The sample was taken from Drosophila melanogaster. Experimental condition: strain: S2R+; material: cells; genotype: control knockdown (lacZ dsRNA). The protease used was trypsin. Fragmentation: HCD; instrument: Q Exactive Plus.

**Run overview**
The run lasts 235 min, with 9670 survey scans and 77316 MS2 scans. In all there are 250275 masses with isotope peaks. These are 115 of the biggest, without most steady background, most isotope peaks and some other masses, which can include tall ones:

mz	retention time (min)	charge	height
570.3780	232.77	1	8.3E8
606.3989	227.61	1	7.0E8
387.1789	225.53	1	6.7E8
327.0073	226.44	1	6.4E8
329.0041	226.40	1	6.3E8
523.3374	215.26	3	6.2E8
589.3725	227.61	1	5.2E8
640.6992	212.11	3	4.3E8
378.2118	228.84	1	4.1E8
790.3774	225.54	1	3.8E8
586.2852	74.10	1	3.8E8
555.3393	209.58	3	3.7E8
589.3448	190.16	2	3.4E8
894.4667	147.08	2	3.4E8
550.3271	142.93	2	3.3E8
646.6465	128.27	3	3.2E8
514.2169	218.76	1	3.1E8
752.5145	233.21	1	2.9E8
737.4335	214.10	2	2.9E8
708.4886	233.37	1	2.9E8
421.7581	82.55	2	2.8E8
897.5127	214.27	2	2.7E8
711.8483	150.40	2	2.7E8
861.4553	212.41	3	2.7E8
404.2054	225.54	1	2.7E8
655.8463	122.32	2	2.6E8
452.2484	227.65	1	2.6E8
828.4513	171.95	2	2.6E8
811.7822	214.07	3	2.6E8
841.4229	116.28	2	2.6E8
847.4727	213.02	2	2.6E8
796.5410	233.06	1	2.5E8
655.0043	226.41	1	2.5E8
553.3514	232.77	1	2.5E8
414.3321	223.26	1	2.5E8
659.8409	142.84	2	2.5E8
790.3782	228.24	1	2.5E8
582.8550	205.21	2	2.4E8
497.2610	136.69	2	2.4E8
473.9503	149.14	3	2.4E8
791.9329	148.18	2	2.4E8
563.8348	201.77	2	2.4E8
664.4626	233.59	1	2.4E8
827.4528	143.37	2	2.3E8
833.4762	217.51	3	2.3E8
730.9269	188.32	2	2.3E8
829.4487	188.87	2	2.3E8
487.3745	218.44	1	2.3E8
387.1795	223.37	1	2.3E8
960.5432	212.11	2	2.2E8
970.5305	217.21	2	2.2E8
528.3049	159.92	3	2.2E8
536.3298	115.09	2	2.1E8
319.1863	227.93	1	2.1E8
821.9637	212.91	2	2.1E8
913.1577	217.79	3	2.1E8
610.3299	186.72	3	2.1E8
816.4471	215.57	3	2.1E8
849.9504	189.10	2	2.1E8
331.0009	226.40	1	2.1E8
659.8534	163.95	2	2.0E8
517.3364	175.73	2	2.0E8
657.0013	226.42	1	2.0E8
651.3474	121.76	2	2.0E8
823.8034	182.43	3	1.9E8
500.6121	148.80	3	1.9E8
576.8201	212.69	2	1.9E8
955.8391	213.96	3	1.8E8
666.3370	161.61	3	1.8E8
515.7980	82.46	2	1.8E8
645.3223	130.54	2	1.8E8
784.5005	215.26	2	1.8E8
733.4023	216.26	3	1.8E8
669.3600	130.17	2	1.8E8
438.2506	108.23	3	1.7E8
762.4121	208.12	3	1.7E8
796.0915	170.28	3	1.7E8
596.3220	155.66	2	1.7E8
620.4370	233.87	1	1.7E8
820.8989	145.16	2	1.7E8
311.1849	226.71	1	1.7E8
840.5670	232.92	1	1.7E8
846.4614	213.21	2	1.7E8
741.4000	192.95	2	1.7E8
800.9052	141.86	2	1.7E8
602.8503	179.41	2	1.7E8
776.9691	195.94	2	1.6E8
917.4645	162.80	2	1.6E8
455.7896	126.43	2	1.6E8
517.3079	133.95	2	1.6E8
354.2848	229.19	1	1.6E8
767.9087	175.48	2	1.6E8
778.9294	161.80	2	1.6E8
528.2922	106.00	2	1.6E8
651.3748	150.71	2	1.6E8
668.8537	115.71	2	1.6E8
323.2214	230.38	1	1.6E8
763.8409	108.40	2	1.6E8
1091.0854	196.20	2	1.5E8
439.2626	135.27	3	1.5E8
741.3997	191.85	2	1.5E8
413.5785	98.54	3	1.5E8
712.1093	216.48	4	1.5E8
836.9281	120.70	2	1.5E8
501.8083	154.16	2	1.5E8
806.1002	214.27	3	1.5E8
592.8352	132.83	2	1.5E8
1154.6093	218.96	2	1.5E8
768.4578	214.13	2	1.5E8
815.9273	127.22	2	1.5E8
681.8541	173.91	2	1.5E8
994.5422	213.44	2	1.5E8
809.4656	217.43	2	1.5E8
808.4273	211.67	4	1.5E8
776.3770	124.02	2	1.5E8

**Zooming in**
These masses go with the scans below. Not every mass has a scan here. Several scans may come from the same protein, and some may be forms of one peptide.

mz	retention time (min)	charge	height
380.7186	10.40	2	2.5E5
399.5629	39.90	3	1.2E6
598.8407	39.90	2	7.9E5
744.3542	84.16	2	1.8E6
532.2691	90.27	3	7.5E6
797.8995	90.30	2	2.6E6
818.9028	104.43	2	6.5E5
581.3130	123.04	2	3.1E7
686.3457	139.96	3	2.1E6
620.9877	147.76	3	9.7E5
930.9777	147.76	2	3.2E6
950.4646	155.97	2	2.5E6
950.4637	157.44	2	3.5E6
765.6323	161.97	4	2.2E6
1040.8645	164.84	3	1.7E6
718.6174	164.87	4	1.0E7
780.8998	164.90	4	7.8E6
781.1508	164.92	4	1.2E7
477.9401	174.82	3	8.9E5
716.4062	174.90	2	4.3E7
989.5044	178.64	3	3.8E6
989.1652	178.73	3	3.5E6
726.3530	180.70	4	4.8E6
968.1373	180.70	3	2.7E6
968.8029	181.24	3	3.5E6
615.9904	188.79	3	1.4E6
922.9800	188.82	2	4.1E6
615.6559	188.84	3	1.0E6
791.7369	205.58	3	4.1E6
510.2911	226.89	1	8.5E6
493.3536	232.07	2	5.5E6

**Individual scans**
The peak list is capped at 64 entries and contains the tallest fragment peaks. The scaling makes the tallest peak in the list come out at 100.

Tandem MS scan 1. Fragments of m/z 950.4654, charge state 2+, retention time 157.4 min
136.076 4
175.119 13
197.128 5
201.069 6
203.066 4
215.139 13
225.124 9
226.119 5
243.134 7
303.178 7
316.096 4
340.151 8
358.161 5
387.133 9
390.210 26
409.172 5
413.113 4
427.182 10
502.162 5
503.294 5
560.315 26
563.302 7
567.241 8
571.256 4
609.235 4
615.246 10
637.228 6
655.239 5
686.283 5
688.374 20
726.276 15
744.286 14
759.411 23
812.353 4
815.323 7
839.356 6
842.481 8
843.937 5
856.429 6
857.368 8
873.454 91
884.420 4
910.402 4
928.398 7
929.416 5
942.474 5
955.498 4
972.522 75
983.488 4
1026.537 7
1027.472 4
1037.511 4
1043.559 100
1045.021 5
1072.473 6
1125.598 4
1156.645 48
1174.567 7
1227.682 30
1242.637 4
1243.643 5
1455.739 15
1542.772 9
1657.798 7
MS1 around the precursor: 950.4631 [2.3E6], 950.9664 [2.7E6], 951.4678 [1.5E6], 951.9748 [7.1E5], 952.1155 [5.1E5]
First choice: ELDSC(nem)ALAVNAQGLSQR
Confidence: very strong
Peak assignments: 175.119 = y1, 203.066 = internal DS, 215.139 = a2, 225.124 = b2-H2O, 243.134 = b2, 303.178 = y2, 316.096 = internal SC(nem), 340.151 = b3-H2O, 358.161 = b3, 387.133 = internal SC(nem)A, 390.210 = y3, 427.182 = b4-H2O, 502.162 = internal DSC(nem)A, 503.294 = y4, 560.315 = y5, 655.239 = b5-H2O, 688.374 = y6, 726.276 = b6-H2O, 744.286 = b6, 759.411 = y7, 839.356 = b7-H2O, 856.429 = y8-NH3, 857.368 = b7, 873.454 = y8, 910.402 = b8-H2O, 955.498 = y9-NH3, 972.522 = y9, 1026.537 = y10-NH3, 1027.472 = b9, 1043.559 = y10, 1156.645 = y11, 1227.682 = y12, 1455.739 = y13, 1542.772 = y14, 1657.798 = y15

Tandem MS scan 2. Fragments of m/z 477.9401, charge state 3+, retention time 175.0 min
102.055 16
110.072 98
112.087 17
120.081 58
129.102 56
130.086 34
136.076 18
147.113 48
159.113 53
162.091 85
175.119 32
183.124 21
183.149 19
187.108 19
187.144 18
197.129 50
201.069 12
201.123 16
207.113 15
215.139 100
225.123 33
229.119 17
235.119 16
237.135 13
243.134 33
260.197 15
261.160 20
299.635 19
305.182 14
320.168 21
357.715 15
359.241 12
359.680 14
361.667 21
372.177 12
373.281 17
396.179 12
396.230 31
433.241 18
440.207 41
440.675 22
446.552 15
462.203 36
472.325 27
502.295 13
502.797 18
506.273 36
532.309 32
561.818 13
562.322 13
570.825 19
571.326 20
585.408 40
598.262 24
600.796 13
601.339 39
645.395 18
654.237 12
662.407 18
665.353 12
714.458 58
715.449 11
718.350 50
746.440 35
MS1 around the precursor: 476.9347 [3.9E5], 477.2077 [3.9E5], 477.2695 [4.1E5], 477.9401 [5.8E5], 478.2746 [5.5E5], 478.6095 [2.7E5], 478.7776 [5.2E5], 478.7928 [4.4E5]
First choice: SVVESAITLVQSAK
Confidence: very strong
Peak assignments: 102.055 = immonium E, 129.102 = y1-H2O, 130.086 = y1-NH3, 147.113 = y1, 159.113 = a2, 187.108 = b2, 201.123 = y2-NH3, 305.182 = y3, 433.241 = y4, 532.309 = y5, 645.395 = y6, 746.440 = y7

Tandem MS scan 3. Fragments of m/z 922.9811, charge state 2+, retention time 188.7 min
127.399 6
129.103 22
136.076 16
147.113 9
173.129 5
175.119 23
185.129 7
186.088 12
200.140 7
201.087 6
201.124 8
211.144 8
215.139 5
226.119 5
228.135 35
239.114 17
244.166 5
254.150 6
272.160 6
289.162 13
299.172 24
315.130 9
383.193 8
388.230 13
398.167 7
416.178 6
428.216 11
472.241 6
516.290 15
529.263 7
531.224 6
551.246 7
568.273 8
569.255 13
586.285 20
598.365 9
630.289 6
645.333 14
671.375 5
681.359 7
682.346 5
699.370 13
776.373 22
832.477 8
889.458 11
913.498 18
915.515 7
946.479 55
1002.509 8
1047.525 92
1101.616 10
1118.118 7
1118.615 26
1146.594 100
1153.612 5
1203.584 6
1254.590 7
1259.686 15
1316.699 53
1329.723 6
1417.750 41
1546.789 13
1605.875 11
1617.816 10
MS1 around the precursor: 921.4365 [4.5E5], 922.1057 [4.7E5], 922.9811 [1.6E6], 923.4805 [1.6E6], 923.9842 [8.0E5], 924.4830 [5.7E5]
First choice: INAETGIVTGLMEQVNR
Confidence: very strong
Peak assignments: 173.129 = internal VT-CO, 175.119 = y1, 186.088 = internal NA, 200.140 = a2, 201.087 = internal AE, 201.124 = internal VT, 228.135 = b2, 254.150 = internal TGI-H2O, 272.160 = internal TGI, 289.162 = y2, 299.172 = b3, 315.130 = internal NAE, 388.230 = y3, 416.178 = internal NAET, 428.216 = b4, 516.290 = y4, 529.263 = b5, 568.273 = b6-H2O, 569.255 = b6-NH3, 586.285 = b6, 645.333 = y5, 671.375 = a7, 681.359 = b7-H2O, 682.346 = b7-NH3, 699.370 = b7, 776.373 = y6, 889.458 = y7, 946.479 = y8, 1047.525 = y9, 1146.594 = y10, 1259.686 = y11, 1316.699 = y12, 1417.750 = y13, 1546.789 = y14, 1617.816 = y15

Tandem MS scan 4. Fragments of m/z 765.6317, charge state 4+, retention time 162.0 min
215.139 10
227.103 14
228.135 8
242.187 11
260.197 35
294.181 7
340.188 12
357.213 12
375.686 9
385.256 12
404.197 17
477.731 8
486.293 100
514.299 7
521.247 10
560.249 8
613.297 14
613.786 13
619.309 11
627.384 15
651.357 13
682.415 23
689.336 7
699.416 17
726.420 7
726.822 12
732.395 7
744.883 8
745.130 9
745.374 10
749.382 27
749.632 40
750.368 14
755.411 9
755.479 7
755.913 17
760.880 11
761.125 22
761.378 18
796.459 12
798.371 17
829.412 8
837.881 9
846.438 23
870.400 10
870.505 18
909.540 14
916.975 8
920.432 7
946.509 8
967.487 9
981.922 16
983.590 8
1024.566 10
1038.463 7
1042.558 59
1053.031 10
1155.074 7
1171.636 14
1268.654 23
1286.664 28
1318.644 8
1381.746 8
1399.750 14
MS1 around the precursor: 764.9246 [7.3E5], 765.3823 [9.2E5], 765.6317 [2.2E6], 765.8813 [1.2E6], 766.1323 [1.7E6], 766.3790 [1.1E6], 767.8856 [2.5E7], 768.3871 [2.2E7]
First choice: RDNNLHGFSGQTM(ox)NSASELIDKLEPIR at M+1
Confidence: very strong
Peak assignments: 340.188 = internal LEP, 357.213 = internal IDK, 375.686 = b6++, 385.256 = y3, 404.197 = b7++, 477.731 = b8++, 514.299 = y4, 521.247 = b9++, 613.786 = b11++, 627.384 = y5, 749.382 = prec-CH4SO++++, 749.632 = prec-CH4SO++++ 13C, 750.368 = b6, 755.479 = y6, 760.880 = prec-H2O++++, 761.125 = prec-NH3++++, 761.378 = prec-NH3++++ 13C, 870.505 = y7, 916.975 = y16++, 981.922 = b18++, 983.590 = y8, 1038.463 = b19++, 1053.031 = y19++, 1155.074 = y21++

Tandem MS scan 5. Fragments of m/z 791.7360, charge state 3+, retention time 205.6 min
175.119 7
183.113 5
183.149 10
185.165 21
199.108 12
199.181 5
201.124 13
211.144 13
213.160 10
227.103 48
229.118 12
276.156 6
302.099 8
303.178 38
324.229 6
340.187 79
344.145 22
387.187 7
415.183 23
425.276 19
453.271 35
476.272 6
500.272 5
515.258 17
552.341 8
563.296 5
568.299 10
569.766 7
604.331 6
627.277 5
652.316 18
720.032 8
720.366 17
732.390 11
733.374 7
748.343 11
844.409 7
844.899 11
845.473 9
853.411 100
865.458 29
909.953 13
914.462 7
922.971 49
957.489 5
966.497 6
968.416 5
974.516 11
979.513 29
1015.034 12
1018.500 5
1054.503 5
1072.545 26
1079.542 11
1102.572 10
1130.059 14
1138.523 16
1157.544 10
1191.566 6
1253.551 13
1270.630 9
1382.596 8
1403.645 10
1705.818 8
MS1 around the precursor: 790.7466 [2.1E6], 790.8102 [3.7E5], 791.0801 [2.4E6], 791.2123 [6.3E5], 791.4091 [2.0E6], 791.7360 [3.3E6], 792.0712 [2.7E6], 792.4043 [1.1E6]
First choice: LDDAIDGTREAIQELQQTVEK at M+1
Confidence: very strong
Peak assignments: 201.124 = a2, 229.118 = b2, 276.156 = y2, 302.099 = internal DDA, 344.145 = b3, 387.187 = a4, 415.183 = b4, 476.272 = y4, 604.331 = y5, 732.390 = y6, 845.473 = y7, 865.458 = y15++, 914.462 = y16-NH3++, 922.971 = y16++, 957.489 = y8-NH3, 974.516 = y8, 979.513 = y17++, 1015.034 = y18++, 1072.545 = y19++, 1102.572 = y9, 1130.059 = y20++, 1157.544 = b11, 1270.630 = b12

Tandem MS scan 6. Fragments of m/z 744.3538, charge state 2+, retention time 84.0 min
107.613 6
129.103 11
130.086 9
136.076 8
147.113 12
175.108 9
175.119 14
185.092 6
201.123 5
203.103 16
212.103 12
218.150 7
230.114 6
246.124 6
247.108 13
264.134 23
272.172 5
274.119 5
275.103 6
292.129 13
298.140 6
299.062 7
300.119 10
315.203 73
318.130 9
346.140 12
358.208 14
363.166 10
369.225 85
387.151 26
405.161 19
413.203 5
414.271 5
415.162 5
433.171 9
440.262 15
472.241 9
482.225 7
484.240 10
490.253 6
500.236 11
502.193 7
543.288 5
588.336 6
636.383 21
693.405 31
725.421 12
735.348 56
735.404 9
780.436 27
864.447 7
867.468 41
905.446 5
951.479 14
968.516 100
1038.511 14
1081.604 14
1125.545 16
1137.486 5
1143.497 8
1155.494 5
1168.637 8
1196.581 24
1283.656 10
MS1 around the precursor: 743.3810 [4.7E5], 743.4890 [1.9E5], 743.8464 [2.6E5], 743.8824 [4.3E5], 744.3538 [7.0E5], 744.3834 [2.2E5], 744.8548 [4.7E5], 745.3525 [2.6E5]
First choice: QYASSSEFSSVPAK
Confidence: very strong
Peak assignments: 129.103 = y1-H2O, 130.086 = y1-NH3, 136.076 = immonium Y, 147.113 = y1, 201.123 = y2-NH3, 218.150 = y2, 264.134 = a2, 274.119 = b2-H2O, 275.103 = b2-NH3, 292.129 = b2, 315.203 = y3, 346.140 = b3-NH3, 363.166 = b3, 414.271 = y4, 433.171 = b4-NH3, 588.336 = y6, 735.348 = prec-H2O++, 735.404 = y7, 864.447 = y8, 951.479 = y9, 1038.511 = y10, 1125.545 = y11, 1155.494 = b11-H2O, 1196.581 = y12

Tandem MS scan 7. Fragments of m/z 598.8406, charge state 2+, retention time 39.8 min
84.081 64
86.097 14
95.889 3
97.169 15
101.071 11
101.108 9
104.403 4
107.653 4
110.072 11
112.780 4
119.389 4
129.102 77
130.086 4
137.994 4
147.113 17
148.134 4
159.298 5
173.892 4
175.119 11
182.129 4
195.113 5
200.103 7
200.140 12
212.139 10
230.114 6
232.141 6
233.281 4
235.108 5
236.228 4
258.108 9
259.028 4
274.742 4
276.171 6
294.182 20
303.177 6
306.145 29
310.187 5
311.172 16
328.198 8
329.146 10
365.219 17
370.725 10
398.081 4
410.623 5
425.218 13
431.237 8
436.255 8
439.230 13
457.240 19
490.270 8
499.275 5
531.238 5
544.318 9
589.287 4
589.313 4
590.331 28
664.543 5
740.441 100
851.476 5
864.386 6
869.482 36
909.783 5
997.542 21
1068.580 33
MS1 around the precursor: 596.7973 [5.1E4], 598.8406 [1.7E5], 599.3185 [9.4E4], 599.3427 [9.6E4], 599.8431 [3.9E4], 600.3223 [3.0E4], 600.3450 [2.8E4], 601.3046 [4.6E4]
First choice: KAQEPVIQAGR
Confidence: very strong
Peak assignments: 84.081 = immonium K-NH3, 86.097 = immonium L/I, 101.071 = immonium Q, 101.108 = a1, 175.119 = y1, 182.129 = b2-H2O, 200.103 = internal AQ, 200.140 = b2, 230.114 = internal QE-CO, 232.141 = y2, 258.108 = internal QE, 303.177 = y3, 310.187 = b3-H2O, 311.172 = b3-NH3, 328.198 = b3, 329.146 = internal AQE, 370.725 = y7++, 431.237 = y4, 439.230 = b4-H2O, 457.240 = b4, 490.270 = y9-H2O++, 499.275 = y9++, 544.318 = y5, 590.331 = prec-NH3++, 740.441 = y7, 851.476 = y8-H2O, 869.482 = y8, 997.542 = y9, 1068.580 = y10

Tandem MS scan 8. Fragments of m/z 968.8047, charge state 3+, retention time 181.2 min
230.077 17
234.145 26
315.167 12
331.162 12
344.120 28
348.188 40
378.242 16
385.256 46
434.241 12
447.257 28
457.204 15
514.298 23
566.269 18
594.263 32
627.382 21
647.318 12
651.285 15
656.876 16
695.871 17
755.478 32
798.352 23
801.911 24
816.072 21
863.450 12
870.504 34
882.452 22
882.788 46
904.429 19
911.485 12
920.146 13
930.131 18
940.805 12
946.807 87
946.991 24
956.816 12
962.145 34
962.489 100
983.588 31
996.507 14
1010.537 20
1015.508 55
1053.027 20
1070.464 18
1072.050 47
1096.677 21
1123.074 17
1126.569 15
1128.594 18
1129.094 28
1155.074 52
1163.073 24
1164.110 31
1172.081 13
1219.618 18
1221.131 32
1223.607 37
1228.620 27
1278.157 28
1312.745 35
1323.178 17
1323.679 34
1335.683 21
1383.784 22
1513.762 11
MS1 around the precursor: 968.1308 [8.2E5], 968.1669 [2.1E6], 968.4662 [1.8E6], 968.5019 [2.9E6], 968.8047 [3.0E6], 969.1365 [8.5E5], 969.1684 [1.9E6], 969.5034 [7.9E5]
First choice: DNNLHGFSGQTM(ox)NSASELIDKLEPIR at M+2
Confidence: very strong
Peak assignments: 230.077 = b2, 344.120 = b3, 378.242 = y6++, 385.256 = y3, 457.204 = b4, 514.298 = y4, 566.269 = a5, 594.263 = b5, 627.382 = y5, 651.285 = b6, 656.876 = y11++, 755.478 = y6, 798.352 = b7, 870.504 = y7, 946.807 = prec-CH4SO+++, 983.588 = y8, 1053.027 = y19++, 1070.464 = b10, 1096.677 = y9, 1123.074 = y21-CH4SO++, 1126.569 = y20++, 1155.074 = y21++, 1223.607 = y22++, 1312.745 = y11, 1383.784 = y12

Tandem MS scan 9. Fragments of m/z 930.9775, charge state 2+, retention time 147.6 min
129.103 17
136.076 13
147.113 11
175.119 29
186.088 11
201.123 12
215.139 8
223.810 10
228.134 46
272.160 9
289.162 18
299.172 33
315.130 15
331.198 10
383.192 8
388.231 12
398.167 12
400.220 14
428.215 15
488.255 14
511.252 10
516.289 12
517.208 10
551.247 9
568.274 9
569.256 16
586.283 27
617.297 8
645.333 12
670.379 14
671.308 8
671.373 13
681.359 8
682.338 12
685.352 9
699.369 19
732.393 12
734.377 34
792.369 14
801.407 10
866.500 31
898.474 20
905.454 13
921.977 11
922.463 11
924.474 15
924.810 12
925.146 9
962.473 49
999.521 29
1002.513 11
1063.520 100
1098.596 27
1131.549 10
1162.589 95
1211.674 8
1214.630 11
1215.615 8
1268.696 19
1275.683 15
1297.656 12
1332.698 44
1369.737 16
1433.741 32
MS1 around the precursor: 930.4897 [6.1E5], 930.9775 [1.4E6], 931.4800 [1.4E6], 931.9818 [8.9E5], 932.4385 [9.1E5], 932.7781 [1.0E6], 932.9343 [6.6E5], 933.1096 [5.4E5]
Compared with scan 3, this peptide measures about 15.99 Da heavier. Shared peaks include that scan's b4, b6, b7, y1, y2, y3, y4 and y5. Moved by the same mass: that scan's y6 to 792.369, y7 to 905.454, y8 to 962.473, y9 to 1063.520, y10 to 1162.589.
First choice: INAETGIVTGLM(ox)EQVNR
Confidence: very strong
Peak assignments: 175.119 = y1, 186.088 = internal NA, 201.123 = internal VT, 228.134 = b2, 272.160 = internal TGI, 289.162 = y2, 299.172 = b3, 315.130 = internal NAE, 388.231 = y3, 400.220 = a4, 428.215 = b4, 511.252 = b5-H2O, 516.289 = y4, 568.274 = b6-H2O, 569.256 = b6-NH3, 586.283 = b6, 645.333 = y5, 671.373 = a7, 681.359 = b7-H2O, 682.338 = b7-NH3, 699.369 = b7, 792.369 = y6, 898.474 = y8-CH4SO, 905.454 = y7, 921.977 = prec-H2O++, 922.463 = prec-NH3++, 962.473 = y8, 999.521 = y9-CH4SO, 1063.520 = y9, 1098.596 = y10-CH4SO, 1162.589 = y10, 1211.674 = y11-CH4SO, 1268.696 = y12-CH4SO, 1275.683 = y11, 1332.698 = y12, 1369.737 = y13-CH4SO, 1433.741 = y13

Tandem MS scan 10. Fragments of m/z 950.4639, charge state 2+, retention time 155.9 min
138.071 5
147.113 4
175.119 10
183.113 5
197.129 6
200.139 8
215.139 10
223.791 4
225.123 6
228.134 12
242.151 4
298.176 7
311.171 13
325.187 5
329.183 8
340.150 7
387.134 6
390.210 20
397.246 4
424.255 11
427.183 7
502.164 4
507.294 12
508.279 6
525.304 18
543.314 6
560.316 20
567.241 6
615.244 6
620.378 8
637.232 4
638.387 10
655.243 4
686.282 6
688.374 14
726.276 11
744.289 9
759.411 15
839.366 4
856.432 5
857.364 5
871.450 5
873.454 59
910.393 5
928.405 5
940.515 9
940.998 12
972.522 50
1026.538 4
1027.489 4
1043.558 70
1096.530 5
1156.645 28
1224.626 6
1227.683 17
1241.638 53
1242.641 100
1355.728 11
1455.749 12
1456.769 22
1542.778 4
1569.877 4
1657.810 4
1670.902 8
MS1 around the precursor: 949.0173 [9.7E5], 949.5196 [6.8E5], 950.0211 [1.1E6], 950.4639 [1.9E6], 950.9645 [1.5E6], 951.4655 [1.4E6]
The same precursor as scan 1, but 2 min earlier. Shared peaks include that scan's y8, y9, y10, y11, y12, y13, y14 and y15.
First choice: ELDSC(nem)ALAVNAQGLSQR
Confidence: very strong
Peak assignments: 175.119 = y1, 215.139 = a2, 225.123 = b2-H2O, 311.171 = internal LSQ-H2O, 329.183 = internal LSQ, 340.150 = b3-H2O, 387.134 = internal SC(nem)A, 390.210 = y3, 427.183 = b4-H2O, 502.164 = internal DSC(nem)A, 560.316 = y5, 655.243 = b5-H2O, 688.374 = y6, 726.276 = b6-H2O, 744.289 = b6, 759.411 = y7, 839.366 = b7-H2O, 856.432 = y8-NH3, 857.364 = b7, 873.454 = y8, 910.393 = b8-H2O, 928.405 = b8, 972.522 = y9, 1026.538 = y10-NH3, 1043.558 = y10, 1156.645 = y11, 1227.683 = y12, 1455.749 = y13, 1542.778 = y14, 1657.810 = y15

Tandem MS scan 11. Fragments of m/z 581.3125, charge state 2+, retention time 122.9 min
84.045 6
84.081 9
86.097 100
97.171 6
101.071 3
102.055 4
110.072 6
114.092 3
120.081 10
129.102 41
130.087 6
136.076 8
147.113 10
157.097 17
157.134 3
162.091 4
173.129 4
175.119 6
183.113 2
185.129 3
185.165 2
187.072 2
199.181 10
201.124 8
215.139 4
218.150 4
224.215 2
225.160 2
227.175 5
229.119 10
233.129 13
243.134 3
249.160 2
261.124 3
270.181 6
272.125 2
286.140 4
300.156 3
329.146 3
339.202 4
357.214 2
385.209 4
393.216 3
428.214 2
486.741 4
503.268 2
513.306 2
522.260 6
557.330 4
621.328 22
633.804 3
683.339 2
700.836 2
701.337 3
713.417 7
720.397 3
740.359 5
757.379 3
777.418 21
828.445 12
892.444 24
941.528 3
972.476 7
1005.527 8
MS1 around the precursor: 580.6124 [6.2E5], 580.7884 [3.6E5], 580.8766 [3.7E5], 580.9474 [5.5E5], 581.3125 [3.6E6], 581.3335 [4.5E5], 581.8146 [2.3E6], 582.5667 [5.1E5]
First choice: GVIDGVVEM(ox)VK
Confidence: very strong
Peak assignments: 84.045 = immonium E-H2O, 84.081 = immonium K-NH3, 86.097 = immonium L/I, 102.055 = immonium E, 129.102 = a2, 130.087 = y1-NH3, 147.113 = y1, 157.097 = b2, 201.124 = internal ID-CO, 229.119 = internal ID, 270.181 = b3, 272.125 = internal DGV, 286.140 = internal IDG, 357.214 = a4, 385.209 = b4, 393.216 = y3, 503.268 = y9++, 522.260 = y4, 557.330 = y5-CH4SO, 621.328 = y5, 713.417 = y7-CH4SO, 720.397 = y6, 777.418 = y7, 828.445 = y8-CH4SO, 892.444 = y8, 941.528 = y9-CH4SO, 1005.527 = y9

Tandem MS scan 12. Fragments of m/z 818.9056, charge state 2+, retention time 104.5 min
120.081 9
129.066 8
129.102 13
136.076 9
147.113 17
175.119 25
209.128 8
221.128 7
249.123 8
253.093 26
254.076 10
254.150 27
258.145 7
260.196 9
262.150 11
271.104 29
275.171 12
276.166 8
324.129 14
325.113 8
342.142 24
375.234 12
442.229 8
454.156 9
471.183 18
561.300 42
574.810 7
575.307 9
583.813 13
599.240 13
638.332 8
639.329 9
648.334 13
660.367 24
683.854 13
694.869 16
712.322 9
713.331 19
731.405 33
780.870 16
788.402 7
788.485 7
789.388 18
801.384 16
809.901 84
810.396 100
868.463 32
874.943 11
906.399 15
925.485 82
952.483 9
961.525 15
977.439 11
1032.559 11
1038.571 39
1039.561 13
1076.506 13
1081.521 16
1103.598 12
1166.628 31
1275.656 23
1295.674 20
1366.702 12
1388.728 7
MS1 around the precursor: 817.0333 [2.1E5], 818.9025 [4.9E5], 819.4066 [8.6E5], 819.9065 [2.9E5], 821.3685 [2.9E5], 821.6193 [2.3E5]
First choice: (ac)-NNAEQLGHAVGEISR
Confidence: moderate
Peak assignments: 129.066 = a1, 175.119 = y1, 253.093 = b2-H2O, 254.076 = b2-NH3, 262.150 = y2, 271.104 = b2, 324.129 = b3-H2O, 325.113 = b3-NH3, 342.142 = b3, 375.234 = y3, 442.229 = internal AEQL, 454.156 = b4-NH3, 471.183 = b4, 561.300 = y5, 574.810 = y11-H2O++, 575.307 = y11-NH3++, 583.813 = y11++, 599.240 = b5, 639.329 = y12-H2O++, 648.334 = y12++, 660.367 = y6, 683.854 = y13++, 712.322 = b6, 731.405 = y7, 809.901 = prec-H2O++, 810.396 = prec-NH3++, 868.463 = y8, 906.399 = b8, 925.485 = y9, 977.439 = b9, 1038.571 = y10, 1076.506 = b10, 1166.628 = y11, 1295.674 = y12, 1366.702 = y13

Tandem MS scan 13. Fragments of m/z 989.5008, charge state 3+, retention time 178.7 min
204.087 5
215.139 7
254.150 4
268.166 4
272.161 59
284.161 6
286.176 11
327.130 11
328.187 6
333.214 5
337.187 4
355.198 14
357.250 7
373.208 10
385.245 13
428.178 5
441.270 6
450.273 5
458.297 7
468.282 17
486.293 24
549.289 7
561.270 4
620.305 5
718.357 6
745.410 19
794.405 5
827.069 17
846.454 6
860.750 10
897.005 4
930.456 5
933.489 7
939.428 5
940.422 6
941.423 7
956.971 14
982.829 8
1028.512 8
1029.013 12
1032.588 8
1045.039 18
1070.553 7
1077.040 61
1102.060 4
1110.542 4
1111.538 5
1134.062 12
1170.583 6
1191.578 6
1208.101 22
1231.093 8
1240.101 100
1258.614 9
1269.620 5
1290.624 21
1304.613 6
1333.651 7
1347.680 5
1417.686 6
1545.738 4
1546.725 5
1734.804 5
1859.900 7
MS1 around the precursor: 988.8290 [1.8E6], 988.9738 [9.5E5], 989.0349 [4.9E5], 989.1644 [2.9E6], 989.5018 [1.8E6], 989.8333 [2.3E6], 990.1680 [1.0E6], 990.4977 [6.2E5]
First choice: SLALTPDNPPVWQQLSM(ox)HSTPVSESVK at M+2
Confidence: very strong
Peak assignments: 215.139 = internal LT, 254.150 = b3-H2O, 268.166 = internal ALT-H2O, 272.161 = b3, 284.161 = internal PVS, 286.176 = internal ALT, 327.130 = internal PDN, 333.214 = y3, 357.250 = a4, 373.208 = y7++, 385.245 = b4, 428.178 = internal TPDN, 458.297 = a5, 468.282 = b5-H2O, 486.293 = b5, 549.289 = y5, 620.305 = internal PDNPPV, 745.410 = y7, 794.405 = b8-H2O, 846.454 = y8, 930.456 = y16++, 933.489 = y9, 982.829 = prec-H2O+++, 1028.512 = y18++, 1029.013 = y18++ 13C, 1045.039 = y19-CH4SO++, 1070.553 = y10, 1077.040 = y19++, 1102.060 = y20-CH4SO++, 1110.542 = b20++, 1134.062 = y20++, 1191.578 = y21++, 1208.101 = y22-CH4SO++, 1231.093 = y22-H2O++, 1240.101 = y22++, 1290.624 = y23++, 1304.613 = y12, 1859.900 = y16

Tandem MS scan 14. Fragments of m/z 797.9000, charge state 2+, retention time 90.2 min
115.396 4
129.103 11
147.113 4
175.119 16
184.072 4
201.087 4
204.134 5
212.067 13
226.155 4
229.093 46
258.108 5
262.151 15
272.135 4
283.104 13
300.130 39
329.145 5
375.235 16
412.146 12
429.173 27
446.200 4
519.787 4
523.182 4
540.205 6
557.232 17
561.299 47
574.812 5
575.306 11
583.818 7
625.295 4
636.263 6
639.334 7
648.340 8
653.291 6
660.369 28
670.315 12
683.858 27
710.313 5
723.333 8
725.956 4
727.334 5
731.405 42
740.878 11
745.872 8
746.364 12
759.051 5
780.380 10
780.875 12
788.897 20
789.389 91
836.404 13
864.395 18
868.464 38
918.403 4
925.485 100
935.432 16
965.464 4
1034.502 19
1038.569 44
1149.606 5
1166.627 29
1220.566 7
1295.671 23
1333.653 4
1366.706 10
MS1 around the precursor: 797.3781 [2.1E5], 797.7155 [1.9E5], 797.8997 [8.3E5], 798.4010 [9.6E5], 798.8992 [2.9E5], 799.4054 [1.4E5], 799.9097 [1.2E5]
First choice: NNAEQLGHAVGEISR
Confidence: very strong
Peak assignments: 175.119 = y1, 201.087 = internal AE, 212.067 = b2-NH3, 229.093 = b2, 258.108 = internal EQ, 262.151 = y2, 272.135 = a3, 283.104 = b3-NH3, 300.130 = b3, 329.145 = internal AEQ, 375.235 = y3, 412.146 = b4-NH3, 429.173 = b4, 519.787 = y10++, 540.205 = b5-NH3, 557.232 = b5, 561.299 = y5, 574.812 = y11-H2O++, 575.306 = y11-NH3++, 583.818 = y11++, 639.334 = y12-H2O++, 648.340 = y12++, 653.291 = b6-NH3, 660.369 = y6, 670.315 = b6, 683.858 = y13++, 710.313 = b7-NH3, 727.334 = b7, 731.405 = y7, 740.878 = y14++, 788.897 = prec-H2O++, 789.389 = prec-NH3++, 836.404 = a8, 864.395 = b8, 868.464 = y8, 918.403 = b9-NH3, 925.485 = y9, 935.432 = b9, 1034.502 = b10, 1038.569 = y10, 1149.606 = y11-NH3, 1166.627 = y11, 1220.566 = b12, 1295.671 = y12, 1333.653 = b13, 1366.706 = y13

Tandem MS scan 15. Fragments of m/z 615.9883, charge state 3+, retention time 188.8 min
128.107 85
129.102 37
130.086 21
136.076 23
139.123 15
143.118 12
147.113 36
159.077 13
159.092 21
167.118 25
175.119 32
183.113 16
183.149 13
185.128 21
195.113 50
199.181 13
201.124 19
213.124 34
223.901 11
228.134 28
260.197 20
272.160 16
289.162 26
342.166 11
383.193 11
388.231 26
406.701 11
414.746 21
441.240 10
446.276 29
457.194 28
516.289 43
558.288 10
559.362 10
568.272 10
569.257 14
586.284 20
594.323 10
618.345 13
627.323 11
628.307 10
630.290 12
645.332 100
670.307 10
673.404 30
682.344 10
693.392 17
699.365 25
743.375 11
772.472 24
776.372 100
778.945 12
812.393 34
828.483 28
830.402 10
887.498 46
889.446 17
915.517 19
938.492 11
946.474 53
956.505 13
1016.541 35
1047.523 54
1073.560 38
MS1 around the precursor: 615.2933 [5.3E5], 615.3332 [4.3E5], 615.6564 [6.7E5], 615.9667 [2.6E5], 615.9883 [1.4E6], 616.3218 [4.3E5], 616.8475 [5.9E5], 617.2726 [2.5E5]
First choice: INAETGIVTGLMEQVNR at M+1
Confidence: very strong
Peak assignments: 175.119 = y1, 228.134 = b2, 272.160 = internal TGI, 289.162 = y2, 388.231 = y3, 516.289 = y4, 558.288 = a6, 568.272 = b6-H2O, 569.257 = b6-NH3, 586.284 = b6, 627.323 = y5-H2O, 628.307 = y5-NH3, 645.332 = y5, 682.344 = b7-NH3, 699.365 = b7, 776.372 = y6, 938.492 = b10-H2O, 946.474 = y8, 956.505 = b10, 1047.523 = y9

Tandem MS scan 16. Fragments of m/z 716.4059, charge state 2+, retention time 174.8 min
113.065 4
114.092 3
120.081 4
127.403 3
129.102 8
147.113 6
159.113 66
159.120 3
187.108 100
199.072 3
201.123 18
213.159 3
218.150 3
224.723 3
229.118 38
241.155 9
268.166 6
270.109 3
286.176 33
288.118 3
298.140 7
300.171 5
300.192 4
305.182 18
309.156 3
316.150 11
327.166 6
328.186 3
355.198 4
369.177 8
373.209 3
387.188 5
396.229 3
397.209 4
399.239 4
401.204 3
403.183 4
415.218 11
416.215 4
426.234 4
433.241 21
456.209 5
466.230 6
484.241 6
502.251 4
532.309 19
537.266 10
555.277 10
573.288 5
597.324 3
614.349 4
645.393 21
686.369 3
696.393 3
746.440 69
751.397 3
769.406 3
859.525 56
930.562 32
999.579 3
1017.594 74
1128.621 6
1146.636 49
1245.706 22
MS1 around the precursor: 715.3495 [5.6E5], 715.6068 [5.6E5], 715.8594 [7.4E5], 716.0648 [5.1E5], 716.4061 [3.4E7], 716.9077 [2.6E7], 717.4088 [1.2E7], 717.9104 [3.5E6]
Same neutral mass as scan 2, in a different charge state and at about the same time. The peaks in common include scan 2's b2, y1, y3, y4, y5, y6 and y7.
First choice: SVVESAITLVQSAK
Confidence: very strong
Peak assignments: 129.102 = y1-H2O, 147.113 = y1, 159.113 = a2, 187.108 = b2, 201.123 = y2-NH3, 213.159 = internal LV, 218.150 = y2, 229.118 = internal VE, 268.166 = b3-H2O, 270.109 = internal ESA-H2O, 286.176 = b3, 288.118 = internal ESA, 298.140 = internal VES-H2O, 305.182 = y3, 316.150 = internal VES, 328.186 = internal VVE, 373.209 = internal SAIT, 387.188 = internal VESA, 397.209 = b4-H2O, 401.204 = internal ESAI, 415.218 = b4, 416.215 = y4-NH3, 433.241 = y4, 484.241 = b5-H2O, 502.251 = b5, 532.309 = y5, 555.277 = b6-H2O, 573.288 = b6, 614.349 = y12-H2O++, 645.393 = y6, 686.369 = b7, 746.440 = y7, 769.406 = b8-H2O, 859.525 = y8, 930.562 = y9, 999.579 = b10, 1017.594 = y10, 1128.621 = y11-H2O, 1146.636 = y11, 1245.706 = y12

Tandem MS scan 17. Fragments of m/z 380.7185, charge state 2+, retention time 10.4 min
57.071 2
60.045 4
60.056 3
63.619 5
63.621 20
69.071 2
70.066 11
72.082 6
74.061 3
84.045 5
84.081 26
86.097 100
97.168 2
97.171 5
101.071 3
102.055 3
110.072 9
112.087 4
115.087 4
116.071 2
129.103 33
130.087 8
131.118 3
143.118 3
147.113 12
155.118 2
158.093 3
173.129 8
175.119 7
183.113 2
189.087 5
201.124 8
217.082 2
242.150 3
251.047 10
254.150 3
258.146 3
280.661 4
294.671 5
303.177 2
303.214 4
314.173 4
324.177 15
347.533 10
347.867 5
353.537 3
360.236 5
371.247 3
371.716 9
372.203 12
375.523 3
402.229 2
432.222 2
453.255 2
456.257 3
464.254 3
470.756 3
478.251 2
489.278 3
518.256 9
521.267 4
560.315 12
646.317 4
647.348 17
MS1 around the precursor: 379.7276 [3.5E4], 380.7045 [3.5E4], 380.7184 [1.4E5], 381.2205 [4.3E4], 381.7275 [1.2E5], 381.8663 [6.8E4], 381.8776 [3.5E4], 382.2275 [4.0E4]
First choice: ISAEGRK
Confidence: very strong
Peak assignments: 60.045 = immonium S, 84.045 = immonium E-H2O, 84.081 = immonium K-NH3, 86.097 = immonium L/I, 102.055 = immonium E, 112.087 = immonium R-NH3, 129.103 = y1-H2O, 130.087 = y1-NH3, 147.113 = y1, 173.129 = a2, 183.113 = b2-H2O, 201.124 = b2, 254.150 = b3-H2O, 280.661 = y5++, 303.214 = y2, 324.177 = y6++, 360.236 = y3, 371.716 = prec-H2O++, 372.203 = prec-NH3++, 489.278 = y4, 560.315 = y5, 647.348 = y6

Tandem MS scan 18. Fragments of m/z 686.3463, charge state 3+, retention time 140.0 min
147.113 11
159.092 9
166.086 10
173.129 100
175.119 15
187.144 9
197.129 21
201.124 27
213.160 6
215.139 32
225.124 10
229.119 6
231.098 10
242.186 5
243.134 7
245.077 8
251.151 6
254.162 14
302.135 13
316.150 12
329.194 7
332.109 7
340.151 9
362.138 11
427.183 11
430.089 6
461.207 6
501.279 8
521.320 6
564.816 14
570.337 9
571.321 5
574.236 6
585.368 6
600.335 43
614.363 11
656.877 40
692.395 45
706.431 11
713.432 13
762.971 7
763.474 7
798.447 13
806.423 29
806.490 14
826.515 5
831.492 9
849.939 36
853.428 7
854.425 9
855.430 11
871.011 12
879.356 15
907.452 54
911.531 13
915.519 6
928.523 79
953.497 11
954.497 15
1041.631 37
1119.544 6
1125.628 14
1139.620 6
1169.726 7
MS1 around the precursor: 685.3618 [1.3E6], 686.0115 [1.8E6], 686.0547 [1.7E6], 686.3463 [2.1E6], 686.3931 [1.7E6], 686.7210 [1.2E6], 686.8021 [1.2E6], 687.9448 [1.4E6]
First choice: ELDSC(nem)ALAVNAQGLSQRR at M+1
Confidence: very strong
Peak assignments: 175.119 = y1, 215.139 = a2, 225.124 = b2-H2O, 243.134 = b2, 316.150 = internal LDS, 340.151 = b3-H2O, 427.183 = b4-H2O, 564.816 = y10++, 600.335 = y11++, 656.877 = y12++, 692.395 = y13++, 806.423 = y14++, 849.939 = y15++, 907.452 = y16++, 915.519 = y8

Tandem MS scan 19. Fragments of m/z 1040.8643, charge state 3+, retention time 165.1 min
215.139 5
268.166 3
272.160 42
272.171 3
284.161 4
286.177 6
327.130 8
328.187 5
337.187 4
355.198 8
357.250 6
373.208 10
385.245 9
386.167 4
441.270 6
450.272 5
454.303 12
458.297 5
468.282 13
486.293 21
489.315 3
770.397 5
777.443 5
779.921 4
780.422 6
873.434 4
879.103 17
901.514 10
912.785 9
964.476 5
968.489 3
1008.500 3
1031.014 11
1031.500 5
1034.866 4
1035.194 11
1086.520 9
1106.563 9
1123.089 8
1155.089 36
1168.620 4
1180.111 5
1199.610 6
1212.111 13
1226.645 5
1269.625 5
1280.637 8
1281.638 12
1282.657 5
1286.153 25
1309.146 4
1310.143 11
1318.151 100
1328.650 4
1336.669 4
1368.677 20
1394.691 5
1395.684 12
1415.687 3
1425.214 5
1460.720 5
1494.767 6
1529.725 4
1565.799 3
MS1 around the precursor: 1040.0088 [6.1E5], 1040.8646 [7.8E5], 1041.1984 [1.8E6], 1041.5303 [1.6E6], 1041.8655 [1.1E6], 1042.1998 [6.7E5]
First choice: SLALTPDNPPVWQQLSM(ox)HSTPVSESVKR
Confidence: strong
Peak assignments: 215.139 = internal LT, 268.166 = internal ALT-H2O, 272.160 = b3, 284.161 = internal PVS, 286.177 = internal ALT, 327.130 = internal PDN, 357.250 = a4, 385.245 = b4, 458.297 = a5, 468.282 = b5-H2O, 486.293 = b5, 489.315 = y4, 901.514 = y8, 1008.500 = y17++, 1034.866 = prec-H2O+++, 1035.194 = prec-NH3+++, 1106.563 = y19++, 1123.089 = y20-CH4SO++, 1155.089 = y20++, 1180.111 = y21-CH4SO++, 1212.111 = y21++, 1226.645 = y11, 1269.625 = y22++, 1286.153 = y23-CH4SO++, 1309.146 = y23-H2O++, 1318.151 = y23++, 1336.669 = y24-CH4SO++, 1368.677 = y24++, 1425.214 = y25++, 1460.720 = y13

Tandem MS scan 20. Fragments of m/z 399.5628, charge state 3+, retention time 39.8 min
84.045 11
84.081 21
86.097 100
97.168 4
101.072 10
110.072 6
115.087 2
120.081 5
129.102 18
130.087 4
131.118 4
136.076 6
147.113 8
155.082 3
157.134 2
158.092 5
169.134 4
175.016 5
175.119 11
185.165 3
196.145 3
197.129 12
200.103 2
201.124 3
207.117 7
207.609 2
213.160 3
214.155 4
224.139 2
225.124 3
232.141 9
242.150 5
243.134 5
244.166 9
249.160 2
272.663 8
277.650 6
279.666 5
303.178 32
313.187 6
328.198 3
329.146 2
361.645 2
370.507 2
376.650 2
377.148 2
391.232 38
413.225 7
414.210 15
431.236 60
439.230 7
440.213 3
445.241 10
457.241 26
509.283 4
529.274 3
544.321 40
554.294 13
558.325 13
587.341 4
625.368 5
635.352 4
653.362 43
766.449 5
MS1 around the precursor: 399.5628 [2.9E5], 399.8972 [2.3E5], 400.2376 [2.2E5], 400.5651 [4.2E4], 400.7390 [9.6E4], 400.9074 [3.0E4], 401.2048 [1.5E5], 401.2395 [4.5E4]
Same neutral mass as scan 7, at another charge and at about the same time. Recurring here: scan 7's b3, b4, y1, y2, y3, y4 and y5.
First choice: KAQEPVIQAGR
Confidence: very strong
Peak assignments: 84.045 = immonium E-H2O, 84.081 = immonium K-NH3, 86.097 = immonium L/I, 101.072 = immonium Q, 158.092 = y1-NH3, 169.134 = internal PV-CO, 175.119 = y1, 185.165 = internal VI-CO, 197.129 = internal PV, 200.103 = internal AQ, 207.609 = y4-NH3++, 213.160 = internal VI, 214.155 = internal IQ-CO, 232.141 = y2, 242.150 = internal IQ, 272.663 = y5++, 277.650 = b5++, 303.178 = y3, 313.187 = internal IQA, 328.198 = b3, 329.146 = internal AQE, 413.225 = y4-H2O, 414.210 = y4-NH3, 431.236 = y4, 439.230 = b4-H2O, 440.213 = b4-NH3, 457.241 = b4, 544.321 = y5, 554.294 = b5, 625.368 = a6, 635.352 = b6-H2O, 653.362 = b6, 766.449 = b7

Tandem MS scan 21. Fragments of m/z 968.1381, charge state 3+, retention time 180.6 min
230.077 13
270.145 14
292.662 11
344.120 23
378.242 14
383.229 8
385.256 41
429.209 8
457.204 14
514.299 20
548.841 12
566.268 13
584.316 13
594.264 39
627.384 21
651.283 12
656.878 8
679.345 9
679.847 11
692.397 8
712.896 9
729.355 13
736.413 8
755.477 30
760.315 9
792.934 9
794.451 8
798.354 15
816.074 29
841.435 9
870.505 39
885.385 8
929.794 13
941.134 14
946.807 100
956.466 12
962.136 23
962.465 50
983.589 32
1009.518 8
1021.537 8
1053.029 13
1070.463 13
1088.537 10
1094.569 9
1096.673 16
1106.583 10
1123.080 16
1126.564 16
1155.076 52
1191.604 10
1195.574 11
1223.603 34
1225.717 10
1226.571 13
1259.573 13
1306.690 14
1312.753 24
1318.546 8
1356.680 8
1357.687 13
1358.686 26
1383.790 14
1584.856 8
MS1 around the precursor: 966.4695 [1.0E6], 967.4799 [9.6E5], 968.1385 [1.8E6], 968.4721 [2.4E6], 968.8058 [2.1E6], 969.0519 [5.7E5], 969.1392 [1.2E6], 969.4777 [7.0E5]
First choice: DNNLHGFSGQTM(ox)NSASELIDKLEPIR
Confidence: very strong
Peak assignments: 230.077 = b2, 344.120 = b3, 378.242 = y6++, 385.256 = y3, 429.209 = a4, 457.204 = b4, 514.299 = y4, 548.841 = y9++, 566.268 = a5, 594.264 = b5, 627.384 = y5, 651.283 = b6, 656.878 = y11++, 692.397 = y12++, 755.477 = y6, 760.315 = b14++, 792.934 = y14++, 798.354 = b7, 870.505 = y7, 885.385 = b8, 929.794 = y25+++, 946.807 = prec-CH4SO+++, 962.136 = prec-H2O+++, 962.465 = prec-NH3+++, 983.589 = y8, 1009.518 = y18++, 1053.029 = y19++, 1070.463 = b10, 1094.569 = y20-CH4SO++, 1096.673 = y9, 1123.080 = y21-CH4SO++, 1126.564 = y20++, 1155.076 = y21++, 1191.604 = y22-CH4SO++, 1223.603 = y22++, 1225.717 = y10, 1259.573 = b23++, 1312.753 = y11, 1318.546 = b12, 1383.790 = y12, 1584.856 = y14

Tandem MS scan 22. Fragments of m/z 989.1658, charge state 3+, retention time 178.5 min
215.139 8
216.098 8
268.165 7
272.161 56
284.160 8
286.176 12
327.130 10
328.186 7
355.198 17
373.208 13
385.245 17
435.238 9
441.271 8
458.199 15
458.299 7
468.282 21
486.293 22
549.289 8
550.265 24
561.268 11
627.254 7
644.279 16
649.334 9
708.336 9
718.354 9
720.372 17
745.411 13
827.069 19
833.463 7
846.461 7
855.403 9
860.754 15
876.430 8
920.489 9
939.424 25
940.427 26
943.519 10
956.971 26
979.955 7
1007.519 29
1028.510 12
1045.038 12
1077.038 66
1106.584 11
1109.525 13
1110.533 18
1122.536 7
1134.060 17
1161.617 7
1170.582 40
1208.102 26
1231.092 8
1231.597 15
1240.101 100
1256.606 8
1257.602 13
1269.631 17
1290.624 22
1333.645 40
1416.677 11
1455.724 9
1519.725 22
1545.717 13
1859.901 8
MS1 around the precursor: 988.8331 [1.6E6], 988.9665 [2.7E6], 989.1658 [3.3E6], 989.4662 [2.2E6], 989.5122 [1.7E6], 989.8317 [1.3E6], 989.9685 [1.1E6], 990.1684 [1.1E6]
First choice: SLALTPDNPPVWQQLSM(ox)HSTPVSESVK at M+1
Confidence: moderate
Not ruled out: SLALTPDNPPVW(ox)QQLSMHSTPVSESVK at M+1 - very weak
Same sequence; the site is what is uncertain.
Peak assignments (first sequence): 268.165 = internal ALT-H2O, 272.161 = b3, 284.160 = internal PVS, 286.176 = internal ALT, 327.130 = internal PDN, 373.208 = y7++, 385.245 = b4, 458.299 = a5, 468.282 = b5-H2O, 486.293 = b5, 549.289 = y5, 745.411 = y7, 846.461 = y8, 1028.510 = y18++, 1045.038 = y19-CH4SO++, 1077.038 = y19++, 1110.533 = b20++, 1134.060 = y20++, 1208.102 = y22-CH4SO++, 1231.092 = y22-H2O++, 1231.597 = y22-NH3++, 1240.101 = y22++, 1290.624 = y23++, 1859.901 = y16

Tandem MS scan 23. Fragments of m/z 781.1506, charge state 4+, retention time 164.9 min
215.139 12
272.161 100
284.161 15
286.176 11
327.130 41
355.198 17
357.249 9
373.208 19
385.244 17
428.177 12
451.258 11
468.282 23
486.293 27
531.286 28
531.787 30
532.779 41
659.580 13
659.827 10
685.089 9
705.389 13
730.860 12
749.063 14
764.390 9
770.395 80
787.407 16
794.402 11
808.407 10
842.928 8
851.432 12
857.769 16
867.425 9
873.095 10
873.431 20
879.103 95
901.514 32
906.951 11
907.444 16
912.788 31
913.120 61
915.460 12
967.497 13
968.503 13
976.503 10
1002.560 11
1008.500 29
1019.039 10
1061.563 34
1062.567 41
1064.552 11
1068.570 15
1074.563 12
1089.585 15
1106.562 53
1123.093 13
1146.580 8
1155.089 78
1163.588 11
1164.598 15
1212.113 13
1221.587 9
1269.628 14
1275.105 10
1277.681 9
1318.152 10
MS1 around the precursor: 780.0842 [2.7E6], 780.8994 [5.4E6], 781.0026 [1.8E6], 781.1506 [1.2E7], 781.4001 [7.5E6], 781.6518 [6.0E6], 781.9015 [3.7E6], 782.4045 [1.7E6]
First choice: SLALTPDNPPVWQQLSM(ox)HSTPVSESVKR at M+1
Confidence: very strong
Peak assignments: 215.139 = internal LT, 272.161 = b3, 284.161 = internal PVS, 286.176 = internal ALT, 327.130 = internal PDN, 357.249 = a4, 385.244 = b4, 428.177 = internal TPDN, 451.258 = y8++, 468.282 = b5-H2O, 486.293 = b5, 705.389 = y6, 730.860 = y13++, 770.395 = y20+++, 787.407 = y14++, 794.402 = b8-H2O, 808.407 = y21+++, 842.928 = y15-NH3++, 851.432 = y15++, 879.103 = y23+++, 901.514 = y8, 906.951 = y16-NH3++, 912.788 = y24+++, 913.120 = y24+++ 13C, 915.460 = y16++, 976.503 = y17-CH4SO++, 1002.560 = y9, 1008.500 = y17++, 1074.563 = y19-CH4SO++, 1089.585 = y10, 1106.562 = y19++, 1123.093 = y20-CH4SO++, 1146.580 = y20-NH3++, 1155.089 = y20++, 1212.113 = y21++, 1269.628 = y22++, 1318.152 = y23++

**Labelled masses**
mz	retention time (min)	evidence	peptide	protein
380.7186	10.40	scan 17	ISAEGRK	rhea
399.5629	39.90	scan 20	KAQEPVIQAGR	rhea
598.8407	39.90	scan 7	KAQEPVIQAGR	rhea
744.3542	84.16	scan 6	QYASSSEFSSVPAK	rhea
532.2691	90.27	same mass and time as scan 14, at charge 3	NNAEQLGHAVGEISR	rhea
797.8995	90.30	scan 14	NNAEQLGHAVGEISR	rhea
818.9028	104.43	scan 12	(ac)-NNAEQLGHAVGEISR (uncertain)	rhea, if the peptide is right
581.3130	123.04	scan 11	GVIDGVVEM(ox)VK	rhea
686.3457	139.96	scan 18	ELDSC(nem)ALAVNAQGLSQRR at M+1	rhea
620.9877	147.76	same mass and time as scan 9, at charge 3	INAETGIVTGLM(ox)EQVNR	rhea
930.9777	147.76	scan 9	INAETGIVTGLM(ox)EQVNR	rhea
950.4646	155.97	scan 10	ELDSC(nem)ALAVNAQGLSQR	rhea
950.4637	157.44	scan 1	ELDSC(nem)ALAVNAQGLSQR	rhea
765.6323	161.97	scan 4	RDNNLHGFSGQTM(ox)NSASELIDKLEPIR at M+1	rhea
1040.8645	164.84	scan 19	SLALTPDNPPVWQQLSM(ox)HSTPVSESVKR	rhea
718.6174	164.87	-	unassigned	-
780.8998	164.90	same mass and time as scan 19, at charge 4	SLALTPDNPPVWQQLSM(ox)HSTPVSESVKR	rhea
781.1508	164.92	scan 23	SLALTPDNPPVWQQLSM(ox)HSTPVSESVKR at M+1	rhea
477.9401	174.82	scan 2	SVVESAITLVQSAK	rhea
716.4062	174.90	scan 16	SVVESAITLVQSAK	rhea
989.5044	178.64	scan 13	SLALTPDNPPVWQQLSM(ox)HSTPVSESVK at M+2	rhea
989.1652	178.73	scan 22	SLALTPDNPPVWQQLSM(ox)HSTPVSESVK at M+1 (site uncertain)	rhea
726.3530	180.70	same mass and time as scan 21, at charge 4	DNNLHGFSGQTM(ox)NSASELIDKLEPIR	rhea
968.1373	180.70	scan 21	DNNLHGFSGQTM(ox)NSASELIDKLEPIR	rhea
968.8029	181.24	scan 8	DNNLHGFSGQTM(ox)NSASELIDKLEPIR at M+2	rhea
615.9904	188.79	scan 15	INAETGIVTGLMEQVNR at M+1	rhea
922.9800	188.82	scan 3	INAETGIVTGLMEQVNR	rhea
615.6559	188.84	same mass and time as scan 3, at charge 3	INAETGIVTGLMEQVNR	rhea
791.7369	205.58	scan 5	LDDAIDGTREAIQELQQTVEK at M+1	rhea
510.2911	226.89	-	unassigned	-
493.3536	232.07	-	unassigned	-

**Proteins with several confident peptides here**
- Scans 1, 2, 3, 4, 5, 6, 7, 8, 9, 10, 11, 13, 14, 15, 16, 17, 18, 19, 20, 21, 22 and 23: 14 peptides of Rhea, isoform B (rhea, Q9VSL8). These scans cover residues 1581-1622, 1626-1653, 1681-1724, 1729-1743, 1774-1787 and 1802-1839 of its 2836 residues. Scan 12 may belong here too.